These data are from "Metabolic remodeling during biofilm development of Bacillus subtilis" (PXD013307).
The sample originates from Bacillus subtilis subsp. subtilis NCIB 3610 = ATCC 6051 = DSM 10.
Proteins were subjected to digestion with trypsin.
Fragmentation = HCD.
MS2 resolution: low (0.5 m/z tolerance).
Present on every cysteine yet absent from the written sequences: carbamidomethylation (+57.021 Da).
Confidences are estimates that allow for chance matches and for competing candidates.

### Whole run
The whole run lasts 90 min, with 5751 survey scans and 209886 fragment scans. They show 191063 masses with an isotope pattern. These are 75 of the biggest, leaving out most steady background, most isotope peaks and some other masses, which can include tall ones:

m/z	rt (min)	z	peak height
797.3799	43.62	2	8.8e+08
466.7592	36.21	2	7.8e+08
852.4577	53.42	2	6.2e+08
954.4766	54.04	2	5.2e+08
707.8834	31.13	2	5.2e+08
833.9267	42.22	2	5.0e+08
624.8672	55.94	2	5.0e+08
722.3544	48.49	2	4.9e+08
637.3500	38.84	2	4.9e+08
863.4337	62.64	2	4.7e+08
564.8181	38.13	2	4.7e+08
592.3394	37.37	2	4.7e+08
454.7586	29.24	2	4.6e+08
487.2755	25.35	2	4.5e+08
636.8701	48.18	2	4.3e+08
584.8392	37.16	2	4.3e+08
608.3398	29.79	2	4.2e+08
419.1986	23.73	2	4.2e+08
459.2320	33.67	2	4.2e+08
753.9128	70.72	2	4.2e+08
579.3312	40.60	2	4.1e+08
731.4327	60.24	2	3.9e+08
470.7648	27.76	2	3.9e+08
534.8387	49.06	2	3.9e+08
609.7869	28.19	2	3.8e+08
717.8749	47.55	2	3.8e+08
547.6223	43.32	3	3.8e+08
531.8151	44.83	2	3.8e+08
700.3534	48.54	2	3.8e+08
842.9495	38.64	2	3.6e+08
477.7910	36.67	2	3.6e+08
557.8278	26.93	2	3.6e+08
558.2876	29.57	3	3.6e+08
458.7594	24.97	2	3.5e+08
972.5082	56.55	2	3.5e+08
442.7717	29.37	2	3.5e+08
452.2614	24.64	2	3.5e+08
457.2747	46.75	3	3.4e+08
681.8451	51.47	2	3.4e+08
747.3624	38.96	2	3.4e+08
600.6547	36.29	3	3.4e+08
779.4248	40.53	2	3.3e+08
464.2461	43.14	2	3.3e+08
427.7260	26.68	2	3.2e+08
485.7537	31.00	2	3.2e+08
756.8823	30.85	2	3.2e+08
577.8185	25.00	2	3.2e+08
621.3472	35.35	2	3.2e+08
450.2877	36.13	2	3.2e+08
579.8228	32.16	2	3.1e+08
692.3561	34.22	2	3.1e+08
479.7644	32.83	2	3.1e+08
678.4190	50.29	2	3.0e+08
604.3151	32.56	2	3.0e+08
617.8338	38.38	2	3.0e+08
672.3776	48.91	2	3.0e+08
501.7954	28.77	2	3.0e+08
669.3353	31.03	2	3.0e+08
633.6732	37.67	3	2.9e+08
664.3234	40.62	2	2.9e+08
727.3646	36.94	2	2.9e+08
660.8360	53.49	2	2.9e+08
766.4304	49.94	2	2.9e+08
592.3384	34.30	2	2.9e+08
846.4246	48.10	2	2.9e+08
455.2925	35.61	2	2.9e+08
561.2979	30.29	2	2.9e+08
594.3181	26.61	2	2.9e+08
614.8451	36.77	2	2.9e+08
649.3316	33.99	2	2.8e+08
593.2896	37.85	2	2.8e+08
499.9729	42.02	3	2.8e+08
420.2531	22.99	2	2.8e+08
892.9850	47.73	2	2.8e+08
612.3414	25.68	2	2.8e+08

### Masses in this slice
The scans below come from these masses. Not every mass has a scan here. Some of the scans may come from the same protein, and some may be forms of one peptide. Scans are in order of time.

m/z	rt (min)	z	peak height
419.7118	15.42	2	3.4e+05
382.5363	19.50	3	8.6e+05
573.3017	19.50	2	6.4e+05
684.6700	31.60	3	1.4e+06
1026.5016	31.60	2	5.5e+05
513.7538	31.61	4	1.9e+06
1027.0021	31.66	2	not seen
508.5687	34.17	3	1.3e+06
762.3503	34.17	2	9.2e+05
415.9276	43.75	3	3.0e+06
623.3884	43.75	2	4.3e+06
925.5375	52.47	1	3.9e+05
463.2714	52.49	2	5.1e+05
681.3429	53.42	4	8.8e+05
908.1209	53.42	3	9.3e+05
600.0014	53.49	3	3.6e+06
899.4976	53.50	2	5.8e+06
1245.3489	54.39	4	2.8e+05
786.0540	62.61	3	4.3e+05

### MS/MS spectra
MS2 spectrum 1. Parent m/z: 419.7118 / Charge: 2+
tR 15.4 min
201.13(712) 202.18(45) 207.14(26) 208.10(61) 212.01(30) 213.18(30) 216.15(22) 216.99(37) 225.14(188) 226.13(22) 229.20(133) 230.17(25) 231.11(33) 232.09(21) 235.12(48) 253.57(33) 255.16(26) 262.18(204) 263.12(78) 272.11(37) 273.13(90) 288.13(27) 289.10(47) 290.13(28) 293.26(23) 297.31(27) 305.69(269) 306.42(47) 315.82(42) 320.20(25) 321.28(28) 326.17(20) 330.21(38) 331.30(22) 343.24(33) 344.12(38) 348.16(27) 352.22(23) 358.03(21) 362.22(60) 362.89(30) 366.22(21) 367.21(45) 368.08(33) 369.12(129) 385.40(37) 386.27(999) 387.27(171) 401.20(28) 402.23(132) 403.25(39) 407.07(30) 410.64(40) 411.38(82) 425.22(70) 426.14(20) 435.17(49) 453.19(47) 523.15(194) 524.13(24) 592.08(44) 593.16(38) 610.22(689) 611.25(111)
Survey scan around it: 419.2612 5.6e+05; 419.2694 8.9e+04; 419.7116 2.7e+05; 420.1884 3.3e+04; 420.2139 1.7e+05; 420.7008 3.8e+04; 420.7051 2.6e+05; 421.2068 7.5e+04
Proposed sequence: DISHPNR (0.99)
Identified fragments: 201.13 = a2, 229.20 = b2, 262.18 = y4^2, 288.13 = a3, 289.10 = y2, 305.69 = y5^2, 369.12 = y3-NH3, 386.27 = y3, 387.27 = y3+i, 435.17 = b4-H2O, 453.19 = b4, 523.15 = y4, 524.13 = y4+i, 610.22 = y5, 611.25 = y5+i

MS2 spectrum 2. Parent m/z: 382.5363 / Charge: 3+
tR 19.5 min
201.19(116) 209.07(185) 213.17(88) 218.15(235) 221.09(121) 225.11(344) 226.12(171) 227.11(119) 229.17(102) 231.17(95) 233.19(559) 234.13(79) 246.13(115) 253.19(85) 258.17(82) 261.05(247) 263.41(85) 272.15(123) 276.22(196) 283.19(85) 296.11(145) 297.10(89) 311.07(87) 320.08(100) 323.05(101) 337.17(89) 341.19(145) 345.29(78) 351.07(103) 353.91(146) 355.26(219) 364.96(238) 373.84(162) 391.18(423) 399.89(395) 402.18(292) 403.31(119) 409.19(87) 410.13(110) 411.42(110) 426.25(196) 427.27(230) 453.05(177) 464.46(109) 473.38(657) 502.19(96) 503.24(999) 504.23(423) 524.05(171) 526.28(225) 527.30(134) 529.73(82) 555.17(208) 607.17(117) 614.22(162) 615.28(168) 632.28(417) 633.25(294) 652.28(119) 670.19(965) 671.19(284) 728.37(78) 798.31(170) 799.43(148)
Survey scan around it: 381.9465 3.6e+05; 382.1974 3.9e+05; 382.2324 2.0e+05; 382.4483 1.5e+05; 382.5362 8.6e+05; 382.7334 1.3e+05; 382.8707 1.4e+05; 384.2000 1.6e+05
Proposed sequence: SIFKDEAHAK (0.99)
Identified fragments: 201.19 = b2, 218.15 = y2, 296.11 = b5^2, 355.26 = y3, 399.89 = y7^2, 426.25 = y4, 473.38 = y8^2, 529.73 = y9^2, 555.17 = y5, 670.19 = y6, 671.19 = y6+i, 798.31 = y7

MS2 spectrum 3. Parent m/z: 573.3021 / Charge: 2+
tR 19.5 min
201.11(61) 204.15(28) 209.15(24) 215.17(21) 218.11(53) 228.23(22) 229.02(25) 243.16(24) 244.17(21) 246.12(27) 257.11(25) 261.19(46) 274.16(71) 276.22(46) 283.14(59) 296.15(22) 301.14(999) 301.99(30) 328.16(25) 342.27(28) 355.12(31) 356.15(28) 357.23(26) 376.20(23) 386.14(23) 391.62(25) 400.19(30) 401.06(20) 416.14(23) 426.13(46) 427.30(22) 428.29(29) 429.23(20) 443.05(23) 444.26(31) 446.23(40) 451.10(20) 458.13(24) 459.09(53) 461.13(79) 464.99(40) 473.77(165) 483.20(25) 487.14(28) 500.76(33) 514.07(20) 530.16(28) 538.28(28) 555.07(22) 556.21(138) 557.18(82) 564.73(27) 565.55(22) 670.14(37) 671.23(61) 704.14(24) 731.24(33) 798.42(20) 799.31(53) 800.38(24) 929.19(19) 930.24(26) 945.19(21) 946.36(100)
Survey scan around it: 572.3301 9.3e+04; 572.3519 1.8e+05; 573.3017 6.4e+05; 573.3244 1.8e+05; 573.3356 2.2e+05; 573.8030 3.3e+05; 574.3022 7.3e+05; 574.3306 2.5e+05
The same neutral mass as scan 2, in a different charge state and at about the same time. The peaks in common include that scan's y2, y3, y4 and y7.
Proposed sequence: SIFKDEAHAK (0.90)
Identified fragments: 218.11 = y2, 355.12 = y3, 426.13 = y4, 458.13 = b4-H2O, 459.09 = b4-NH3, 798.42 = y7

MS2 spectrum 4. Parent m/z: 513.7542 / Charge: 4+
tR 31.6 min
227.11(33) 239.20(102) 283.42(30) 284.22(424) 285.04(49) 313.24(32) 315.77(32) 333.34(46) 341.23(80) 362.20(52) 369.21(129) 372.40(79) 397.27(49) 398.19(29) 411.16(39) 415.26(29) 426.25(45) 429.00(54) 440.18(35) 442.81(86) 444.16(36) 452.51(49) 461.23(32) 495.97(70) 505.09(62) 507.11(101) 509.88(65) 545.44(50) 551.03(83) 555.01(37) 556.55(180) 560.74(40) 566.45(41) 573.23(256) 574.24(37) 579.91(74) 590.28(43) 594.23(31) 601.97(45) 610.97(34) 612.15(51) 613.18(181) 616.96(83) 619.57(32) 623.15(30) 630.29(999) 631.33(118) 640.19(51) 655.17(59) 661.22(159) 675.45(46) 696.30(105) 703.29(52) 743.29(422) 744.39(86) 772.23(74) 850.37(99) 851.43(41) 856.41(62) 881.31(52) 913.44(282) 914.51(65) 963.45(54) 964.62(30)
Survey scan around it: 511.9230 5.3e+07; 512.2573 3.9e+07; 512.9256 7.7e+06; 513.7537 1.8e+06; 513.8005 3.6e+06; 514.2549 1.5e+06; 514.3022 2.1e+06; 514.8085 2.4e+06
Proposed sequence: ADEGHSFAHHLFIEQSVK (0.99)
Identified fragments: 461.23 = y4, 551.03 = y9^2, 573.23 = y5-NH3, 574.24 = y5-NH3+i, 590.28 = y5, 661.22 = y17^3, 703.29 = y6, 850.37 = y7, 851.43 = y7+i, 963.45 = y8, 964.62 = y8+i

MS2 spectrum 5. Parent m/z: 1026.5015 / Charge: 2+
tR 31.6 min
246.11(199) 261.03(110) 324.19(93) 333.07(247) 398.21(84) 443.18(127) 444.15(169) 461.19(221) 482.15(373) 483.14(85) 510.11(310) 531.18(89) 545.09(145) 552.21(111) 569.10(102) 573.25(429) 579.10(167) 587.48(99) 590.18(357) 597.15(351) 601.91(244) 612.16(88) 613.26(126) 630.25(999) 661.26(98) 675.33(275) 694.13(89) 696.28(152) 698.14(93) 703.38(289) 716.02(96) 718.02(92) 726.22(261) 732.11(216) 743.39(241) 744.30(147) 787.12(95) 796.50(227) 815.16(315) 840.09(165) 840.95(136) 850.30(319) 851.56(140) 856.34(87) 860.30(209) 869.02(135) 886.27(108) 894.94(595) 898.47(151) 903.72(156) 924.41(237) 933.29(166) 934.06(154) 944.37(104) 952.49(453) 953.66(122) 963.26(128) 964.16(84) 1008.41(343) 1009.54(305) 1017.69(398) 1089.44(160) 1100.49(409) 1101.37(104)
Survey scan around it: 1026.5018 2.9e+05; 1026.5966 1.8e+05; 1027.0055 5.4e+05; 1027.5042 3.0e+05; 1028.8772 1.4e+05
The same neutral mass as scan 4, in a different charge state and at about the same time. The peaks in common include scan 4's y4, y5, y6 and y7.
Proposed sequence: ADEGHSFAHHLFIEQSVK (0.99)
Identified fragments: 246.11 = y2, 333.07 = y3, 443.18 = y4-H2O, 444.15 = y4-NH3, 461.19 = y4, 482.15 = a5, 510.11 = b5, 569.10 = a6, 579.10 = b6-H2O, 590.18 = y5, 597.15 = b6, 703.38 = y6, 726.22 = b7-H2O, 815.16 = b8, 850.30 = y7, 869.02 = y15^2, 1017.69 = precursor-H2O^2, 1089.44 = b10, 1100.49 = y9, 1101.37 = y9+i

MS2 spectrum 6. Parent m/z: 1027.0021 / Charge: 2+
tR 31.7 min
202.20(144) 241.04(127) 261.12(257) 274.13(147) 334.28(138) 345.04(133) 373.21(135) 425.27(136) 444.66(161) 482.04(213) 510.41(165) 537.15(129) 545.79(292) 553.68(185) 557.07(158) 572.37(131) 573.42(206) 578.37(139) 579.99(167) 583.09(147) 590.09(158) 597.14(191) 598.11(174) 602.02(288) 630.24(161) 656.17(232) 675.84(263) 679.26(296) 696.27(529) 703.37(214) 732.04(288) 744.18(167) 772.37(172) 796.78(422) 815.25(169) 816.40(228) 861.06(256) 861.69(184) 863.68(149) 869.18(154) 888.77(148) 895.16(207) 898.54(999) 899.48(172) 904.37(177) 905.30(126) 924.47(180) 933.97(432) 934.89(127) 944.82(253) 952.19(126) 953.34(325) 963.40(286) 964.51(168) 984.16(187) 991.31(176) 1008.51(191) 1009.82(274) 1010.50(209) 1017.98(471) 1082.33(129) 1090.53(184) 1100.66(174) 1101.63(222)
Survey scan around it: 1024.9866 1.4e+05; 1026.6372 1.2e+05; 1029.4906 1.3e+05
Proposed sequence: ADEGHSFAHHLFIEQSVK as its M+1 isotope (0.99)
Identified fragments: 373.21 = b4, 597.14 = b6, 703.37 = y6, 744.18 = b7, 796.78 = b14^2, 815.25 = b8, 869.18 = y15^2, 933.97 = y16^2, 953.34 = b17^2, 963.40 = y8, 964.51 = y8+i, 1017.98 = precursor-H2O^2, 1100.66 = y9

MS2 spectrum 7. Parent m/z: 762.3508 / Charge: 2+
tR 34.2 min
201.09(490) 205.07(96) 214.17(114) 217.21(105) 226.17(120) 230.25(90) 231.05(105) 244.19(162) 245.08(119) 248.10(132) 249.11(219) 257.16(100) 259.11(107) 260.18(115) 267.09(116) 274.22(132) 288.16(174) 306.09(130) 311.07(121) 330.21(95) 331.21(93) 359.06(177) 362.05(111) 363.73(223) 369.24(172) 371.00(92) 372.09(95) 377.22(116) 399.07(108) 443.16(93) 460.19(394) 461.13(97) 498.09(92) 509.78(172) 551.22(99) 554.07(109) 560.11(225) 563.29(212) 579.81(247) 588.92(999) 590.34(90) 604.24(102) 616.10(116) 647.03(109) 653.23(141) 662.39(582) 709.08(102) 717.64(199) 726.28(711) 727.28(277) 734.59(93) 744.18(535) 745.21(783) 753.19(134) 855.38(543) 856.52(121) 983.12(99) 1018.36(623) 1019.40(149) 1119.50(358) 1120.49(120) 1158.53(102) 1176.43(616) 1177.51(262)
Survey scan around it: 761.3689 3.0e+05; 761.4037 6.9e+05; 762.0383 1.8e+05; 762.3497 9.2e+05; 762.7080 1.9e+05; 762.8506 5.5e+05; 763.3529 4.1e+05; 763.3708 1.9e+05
Proposed sequence: AEFGTYEHEWVR (0.99)
Identified fragments: 201.09 = b2, 274.22 = y2, 443.16 = y3-NH3, 460.19 = y3, 461.13 = y3+i, 509.78 = y7^2, 588.92 = y9^2, 662.39 = y10^2, 726.28 = y5, 727.28 = y5+i, 753.19 = precursor-H2O^2, 855.38 = y6, 856.52 = y6+i, 1018.36 = y7, 1019.40 = y7+i, 1119.50 = y8, 1120.49 = y8+i, 1176.43 = y9, 1177.51 = y9+i

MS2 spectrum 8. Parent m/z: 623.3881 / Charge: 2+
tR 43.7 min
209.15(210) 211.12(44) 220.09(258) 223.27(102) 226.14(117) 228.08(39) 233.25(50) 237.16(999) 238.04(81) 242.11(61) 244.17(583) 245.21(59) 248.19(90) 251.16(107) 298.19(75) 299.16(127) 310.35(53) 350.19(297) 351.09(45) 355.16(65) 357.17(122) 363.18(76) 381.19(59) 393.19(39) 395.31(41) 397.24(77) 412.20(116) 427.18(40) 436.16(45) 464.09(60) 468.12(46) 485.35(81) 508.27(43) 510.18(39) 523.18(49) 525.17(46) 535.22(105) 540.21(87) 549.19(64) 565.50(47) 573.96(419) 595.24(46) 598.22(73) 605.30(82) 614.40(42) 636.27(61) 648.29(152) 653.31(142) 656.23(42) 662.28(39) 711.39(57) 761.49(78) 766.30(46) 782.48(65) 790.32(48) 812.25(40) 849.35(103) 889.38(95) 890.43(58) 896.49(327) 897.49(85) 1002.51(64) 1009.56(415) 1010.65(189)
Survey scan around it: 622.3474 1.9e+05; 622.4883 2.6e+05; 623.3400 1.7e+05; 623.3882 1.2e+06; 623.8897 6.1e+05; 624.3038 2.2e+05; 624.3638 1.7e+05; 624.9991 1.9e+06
Proposed sequence: VHINALLQLPK (0.99)
Identified fragments: 209.15 = a2, 226.14 = y2-H2O, 237.16 = b2, 244.17 = y2, 350.19 = b3, 351.09 = b3+i, 357.17 = y3, 436.16 = a4, 464.09 = b4, 468.12 = y4-NH3, 485.35 = y4, 535.22 = b5, 573.96 = y10^2, 614.40 = precursor-H2O^2, 648.29 = b6, 711.39 = y6, 761.49 = b7, 782.48 = y7, 889.38 = b8, 890.43 = b8+i, 896.49 = y8, 897.49 = y8+i, 1002.51 = b9, 1009.56 = y9, 1010.65 = y9+i

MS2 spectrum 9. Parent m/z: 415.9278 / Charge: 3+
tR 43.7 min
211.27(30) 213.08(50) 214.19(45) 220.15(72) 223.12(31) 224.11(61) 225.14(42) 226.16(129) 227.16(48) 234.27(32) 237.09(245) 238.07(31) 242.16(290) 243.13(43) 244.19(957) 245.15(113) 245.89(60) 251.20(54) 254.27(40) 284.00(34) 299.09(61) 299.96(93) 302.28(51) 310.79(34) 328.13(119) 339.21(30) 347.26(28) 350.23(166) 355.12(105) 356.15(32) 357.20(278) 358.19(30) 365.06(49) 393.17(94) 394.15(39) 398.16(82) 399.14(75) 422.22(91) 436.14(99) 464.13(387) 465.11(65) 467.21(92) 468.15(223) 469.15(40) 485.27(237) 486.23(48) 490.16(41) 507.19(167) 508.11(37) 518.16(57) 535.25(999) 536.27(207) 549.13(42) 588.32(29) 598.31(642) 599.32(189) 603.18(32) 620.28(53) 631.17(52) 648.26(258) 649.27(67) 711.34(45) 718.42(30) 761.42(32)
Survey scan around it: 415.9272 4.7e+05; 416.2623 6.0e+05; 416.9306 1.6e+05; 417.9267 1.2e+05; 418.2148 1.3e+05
The same neutral mass as scan 8, at another charge and at about the same time. The peaks in common include scan 8's b4, b5, b6, b7, y2, y3, y4 and y6.
Proposed sequence: VHINALLQLPK (0.99)
Identified fragments: 226.16 = y2-H2O, 237.09 = b2, 244.19 = y2, 299.96 = y5^2, 339.21 = y3-H2O, 350.23 = b3, 357.20 = y3, 358.19 = y3+i, 436.14 = b8-H2O^2 or a4, 464.13 = b4, 465.11 = b4+i, 467.21 = y4-H2O, 468.15 = y4-NH3, 469.15 = y4-NH3+i, 485.27 = y4, 486.23 = y4+i, 535.25 = b5, 536.27 = b5+i, 598.31 = y5, 599.32 = y5+i, 648.26 = b6, 649.27 = b6+i, 711.34 = y6, 761.42 = b7

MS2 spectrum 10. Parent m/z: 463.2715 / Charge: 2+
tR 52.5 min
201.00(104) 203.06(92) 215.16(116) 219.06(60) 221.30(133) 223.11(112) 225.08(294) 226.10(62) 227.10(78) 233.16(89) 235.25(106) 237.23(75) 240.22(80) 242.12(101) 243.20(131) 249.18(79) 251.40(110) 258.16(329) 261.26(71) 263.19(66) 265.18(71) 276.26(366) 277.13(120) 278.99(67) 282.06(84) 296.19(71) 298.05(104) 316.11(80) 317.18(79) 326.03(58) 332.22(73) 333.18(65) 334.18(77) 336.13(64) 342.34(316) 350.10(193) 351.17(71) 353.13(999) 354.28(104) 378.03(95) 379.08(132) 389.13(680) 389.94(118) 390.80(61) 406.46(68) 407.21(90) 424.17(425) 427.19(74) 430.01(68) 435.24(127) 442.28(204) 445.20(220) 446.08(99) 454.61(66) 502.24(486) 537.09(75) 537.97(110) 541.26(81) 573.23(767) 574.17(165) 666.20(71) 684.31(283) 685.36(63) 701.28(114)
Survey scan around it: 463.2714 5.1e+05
Proposed sequence: [-17.0265]-QLQALLEK (0.99)
Identified fragments: 225.08 = b2, 276.26 = y2, 336.13 = b3-NH3, 353.13 = b3, 354.28 = b3+i, 389.13 = y3, 389.94 = y3+i, 424.17 = b4, 502.24 = y4, 573.23 = y5, 574.17 = y5+i, 684.31 = y6-NH3, 685.36 = y6-NH3+i, 701.28 = y6

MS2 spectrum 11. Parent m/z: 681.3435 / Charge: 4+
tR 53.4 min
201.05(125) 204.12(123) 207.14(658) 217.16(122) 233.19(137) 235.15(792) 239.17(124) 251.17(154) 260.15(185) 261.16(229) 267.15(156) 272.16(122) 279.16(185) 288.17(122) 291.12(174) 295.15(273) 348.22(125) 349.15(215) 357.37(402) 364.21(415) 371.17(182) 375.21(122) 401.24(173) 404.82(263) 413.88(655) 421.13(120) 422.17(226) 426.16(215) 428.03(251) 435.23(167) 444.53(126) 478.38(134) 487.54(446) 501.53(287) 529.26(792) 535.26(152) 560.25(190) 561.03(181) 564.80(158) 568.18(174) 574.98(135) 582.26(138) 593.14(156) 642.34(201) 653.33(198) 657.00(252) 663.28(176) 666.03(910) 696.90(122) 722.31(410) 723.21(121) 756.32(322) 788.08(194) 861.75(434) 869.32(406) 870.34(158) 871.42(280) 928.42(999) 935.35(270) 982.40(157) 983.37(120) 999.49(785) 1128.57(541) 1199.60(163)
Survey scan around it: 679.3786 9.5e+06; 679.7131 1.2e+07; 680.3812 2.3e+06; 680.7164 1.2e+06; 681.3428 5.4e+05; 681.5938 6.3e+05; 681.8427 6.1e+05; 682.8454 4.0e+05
Proposed sequence: HTKPGGYLFFMIPNHLFESSQSGK (0.99)
Identified fragments: 204.12 = y2, 239.17 = b2, 261.16 = b5^2, 291.12 = y3, 349.15 = b3-H2O, 371.17 = b7^2, 401.24 = y4-H2O, 428.03 = b8^2, 435.23 = y8^2, 444.53 = y12^3, 501.53 = b9^2, 560.25 = b6-H2O or y10^2, 574.98 = b10^2 or y15^3, 593.14 = y6, 666.03 = y12^2, 696.90 = b12^2, 722.31 = y7, 723.21 = y7+i, 788.08 = y14^2, 861.75 = y15^2, 869.32 = y8, 870.34 = y8+i, 871.42 = b15^2, 935.35 = y16^2, 982.40 = y9, 983.37 = y9+i

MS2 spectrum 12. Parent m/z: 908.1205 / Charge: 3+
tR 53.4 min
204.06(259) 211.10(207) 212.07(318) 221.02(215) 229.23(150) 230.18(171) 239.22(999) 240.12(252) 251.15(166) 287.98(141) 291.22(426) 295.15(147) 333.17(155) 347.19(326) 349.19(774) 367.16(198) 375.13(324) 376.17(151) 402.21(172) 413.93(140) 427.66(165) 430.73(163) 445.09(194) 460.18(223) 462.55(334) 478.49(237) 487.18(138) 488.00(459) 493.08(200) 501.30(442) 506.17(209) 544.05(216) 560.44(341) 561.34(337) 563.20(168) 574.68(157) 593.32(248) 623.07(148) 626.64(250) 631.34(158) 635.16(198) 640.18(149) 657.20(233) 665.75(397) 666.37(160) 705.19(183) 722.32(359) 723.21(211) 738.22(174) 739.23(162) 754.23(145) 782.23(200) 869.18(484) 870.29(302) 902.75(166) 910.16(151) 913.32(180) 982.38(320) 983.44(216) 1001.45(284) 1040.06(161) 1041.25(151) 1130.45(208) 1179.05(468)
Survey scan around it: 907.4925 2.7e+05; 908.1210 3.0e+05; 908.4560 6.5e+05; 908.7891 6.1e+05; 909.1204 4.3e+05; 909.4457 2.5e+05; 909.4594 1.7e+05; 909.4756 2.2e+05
Same neutral mass as scan 11, in a different charge state and at about the same time. The peaks in common include that scan's b9^2, y2, y3, y6, y7, y8, y9 and y12^2.
Proposed sequence: HTKPGGYLFFMIPNHLFESSQSGK (0.99)
Identified fragments: 204.06 = y2, 211.10 = a2, 221.02 = b2-H2O, 239.22 = b2, 291.22 = y3, 349.19 = b3-H2O, 367.16 = b3, 402.21 = y4-NH3, 427.66 = b8^2, 501.30 = b9^2, 506.17 = y5, 560.44 = y10^2, 574.68 = b10^2 or y15^3, 593.32 = y6, 665.75 = y12^2, 722.32 = y7, 723.21 = y7+i, 869.18 = y8, 870.29 = y8+i, 982.38 = y9, 1001.45 = b9, 1130.45 = b10-H2O or y20^2, 1179.05 = y21^2

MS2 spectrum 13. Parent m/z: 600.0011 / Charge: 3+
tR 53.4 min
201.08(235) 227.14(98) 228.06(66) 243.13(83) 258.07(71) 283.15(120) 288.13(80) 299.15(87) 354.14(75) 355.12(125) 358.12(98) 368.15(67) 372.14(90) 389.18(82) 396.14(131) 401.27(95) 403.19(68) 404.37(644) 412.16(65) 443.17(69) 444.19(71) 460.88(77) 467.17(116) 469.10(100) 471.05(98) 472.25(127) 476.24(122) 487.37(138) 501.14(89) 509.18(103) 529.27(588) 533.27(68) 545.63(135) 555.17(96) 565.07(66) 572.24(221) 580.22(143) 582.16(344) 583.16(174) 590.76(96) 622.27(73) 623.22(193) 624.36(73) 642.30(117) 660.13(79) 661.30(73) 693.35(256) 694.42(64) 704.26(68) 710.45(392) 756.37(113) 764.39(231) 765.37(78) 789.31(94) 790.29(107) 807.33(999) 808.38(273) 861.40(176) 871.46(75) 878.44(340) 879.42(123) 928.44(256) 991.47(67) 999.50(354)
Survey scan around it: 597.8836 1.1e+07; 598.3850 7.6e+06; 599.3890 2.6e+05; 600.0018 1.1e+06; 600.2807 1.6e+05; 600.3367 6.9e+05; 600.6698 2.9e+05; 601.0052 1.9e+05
Proposed sequence: APGQILLANLPSFSNQK (0.99)
Identified fragments: 258.07 = y2-NH3, 354.14 = b4, 372.14 = y3-NH3, 389.18 = y3, 404.37 = y7^2, 460.88 = y8^2, 467.17 = b5, 476.24 = y4, 487.37 = b10-H2O^2, 580.22 = b6, 623.22 = y5, 624.36 = y5+i, 693.35 = b7, 694.42 = b7+i, 710.45 = y6, 764.39 = b8, 765.37 = b8+i, 789.31 = y7-H2O, 790.29 = y7-NH3, 807.33 = y7, 808.38 = y7+i, 878.44 = b9, 879.42 = b9+i, 991.47 = b10

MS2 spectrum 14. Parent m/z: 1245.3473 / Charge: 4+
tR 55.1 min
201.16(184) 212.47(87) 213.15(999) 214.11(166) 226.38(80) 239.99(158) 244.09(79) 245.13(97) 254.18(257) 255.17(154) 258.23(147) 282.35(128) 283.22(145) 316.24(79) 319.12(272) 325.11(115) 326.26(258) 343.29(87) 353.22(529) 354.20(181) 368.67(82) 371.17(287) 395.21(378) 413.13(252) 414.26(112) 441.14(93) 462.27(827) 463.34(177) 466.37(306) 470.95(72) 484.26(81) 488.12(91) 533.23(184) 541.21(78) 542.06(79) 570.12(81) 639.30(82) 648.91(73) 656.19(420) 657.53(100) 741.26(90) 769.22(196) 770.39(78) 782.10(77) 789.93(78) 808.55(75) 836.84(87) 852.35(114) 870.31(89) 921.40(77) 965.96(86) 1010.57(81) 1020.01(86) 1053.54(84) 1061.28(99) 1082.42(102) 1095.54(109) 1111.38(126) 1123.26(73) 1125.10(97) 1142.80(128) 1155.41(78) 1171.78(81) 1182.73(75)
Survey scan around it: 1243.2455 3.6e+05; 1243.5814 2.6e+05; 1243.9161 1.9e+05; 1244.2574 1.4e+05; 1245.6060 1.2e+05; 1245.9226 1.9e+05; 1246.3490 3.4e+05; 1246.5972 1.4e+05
Proposed sequence: not identified

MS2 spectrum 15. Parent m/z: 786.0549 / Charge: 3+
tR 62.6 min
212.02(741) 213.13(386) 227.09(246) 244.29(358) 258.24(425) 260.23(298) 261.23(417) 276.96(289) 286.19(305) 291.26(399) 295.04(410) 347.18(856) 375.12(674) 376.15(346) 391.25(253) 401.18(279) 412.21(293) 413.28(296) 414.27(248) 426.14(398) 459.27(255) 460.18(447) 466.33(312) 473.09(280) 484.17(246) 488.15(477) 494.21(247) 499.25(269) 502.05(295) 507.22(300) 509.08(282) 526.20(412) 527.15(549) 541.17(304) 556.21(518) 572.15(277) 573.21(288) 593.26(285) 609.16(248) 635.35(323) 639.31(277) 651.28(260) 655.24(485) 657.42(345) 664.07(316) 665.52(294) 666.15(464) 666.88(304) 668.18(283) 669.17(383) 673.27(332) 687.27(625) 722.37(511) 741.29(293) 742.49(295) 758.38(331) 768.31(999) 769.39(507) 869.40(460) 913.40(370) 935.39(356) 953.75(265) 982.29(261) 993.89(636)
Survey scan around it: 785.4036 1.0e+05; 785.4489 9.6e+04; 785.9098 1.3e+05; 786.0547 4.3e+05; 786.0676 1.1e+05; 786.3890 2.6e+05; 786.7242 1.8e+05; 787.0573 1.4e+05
Relative to scan 12, the neutral mass is about 366.20 Da lighter. Recurring here: that scan's y3, y6, y8, y9 and y12^2. Moved by the same mass: that scan's b9 to 635.35 (b6 here).
Proposed sequence: PGGYLFFMIPNHLFESSQSGK (0.99)
Identified fragments: 212.02 = b3, 291.26 = y3, 375.12 = b4, 401.18 = y4-H2O, 412.21 = y11^3, 488.15 = b5, 593.26 = y6, 635.35 = b6, 666.15 = y12^2, 722.37 = y7 or y13^2, 869.40 = y8, 913.40 = b8, 935.39 = y16^2, 982.29 = y9

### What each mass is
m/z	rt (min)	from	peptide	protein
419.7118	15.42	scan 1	DISHPNR	ytxK
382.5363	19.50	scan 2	SIFKDEAHAK	ytxK
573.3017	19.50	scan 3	SIFKDEAHAK	ytxK
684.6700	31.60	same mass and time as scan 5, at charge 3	ADEGHSFAHHLFIEQSVK	ytxK
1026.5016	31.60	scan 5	ADEGHSFAHHLFIEQSVK	ytxK
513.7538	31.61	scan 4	ADEGHSFAHHLFIEQSVK	ytxK
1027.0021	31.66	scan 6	ADEGHSFAHHLFIEQSVK as its M+1 isotope	ytxK
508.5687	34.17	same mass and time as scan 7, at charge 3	AEFGTYEHEWVR	ytxK
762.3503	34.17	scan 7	AEFGTYEHEWVR	ytxK
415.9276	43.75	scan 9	VHINALLQLPK	ytxK
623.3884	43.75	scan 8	VHINALLQLPK	ytxK
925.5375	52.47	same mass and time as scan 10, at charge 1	[-17.0265]-QLQALLEK	ytxK
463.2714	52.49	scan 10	[-17.0265]-QLQALLEK	ytxK
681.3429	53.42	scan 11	HTKPGGYLFFMIPNHLFESSQSGK	ytxK
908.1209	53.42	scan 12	HTKPGGYLFFMIPNHLFESSQSGK	ytxK
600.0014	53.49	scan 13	APGQILLANLPSFSNQK	ytxK
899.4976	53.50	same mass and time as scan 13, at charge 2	APGQILLANLPSFSNQK	ytxK
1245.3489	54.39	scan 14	unknown	-
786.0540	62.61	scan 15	PGGYLFFMIPNHLFESSQSGK	ytxK

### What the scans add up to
- Scans 1, 2, 3, 4, 5, 6, 7, 8, 9, 10, 11, 12, 13 and 15: 9 peptides of Uncharacterized protein YtxK (ytxK, P37876). These scans cover residues 57-76, 89-95, 212-253, 262-282 and 296-312 of its 329 residues.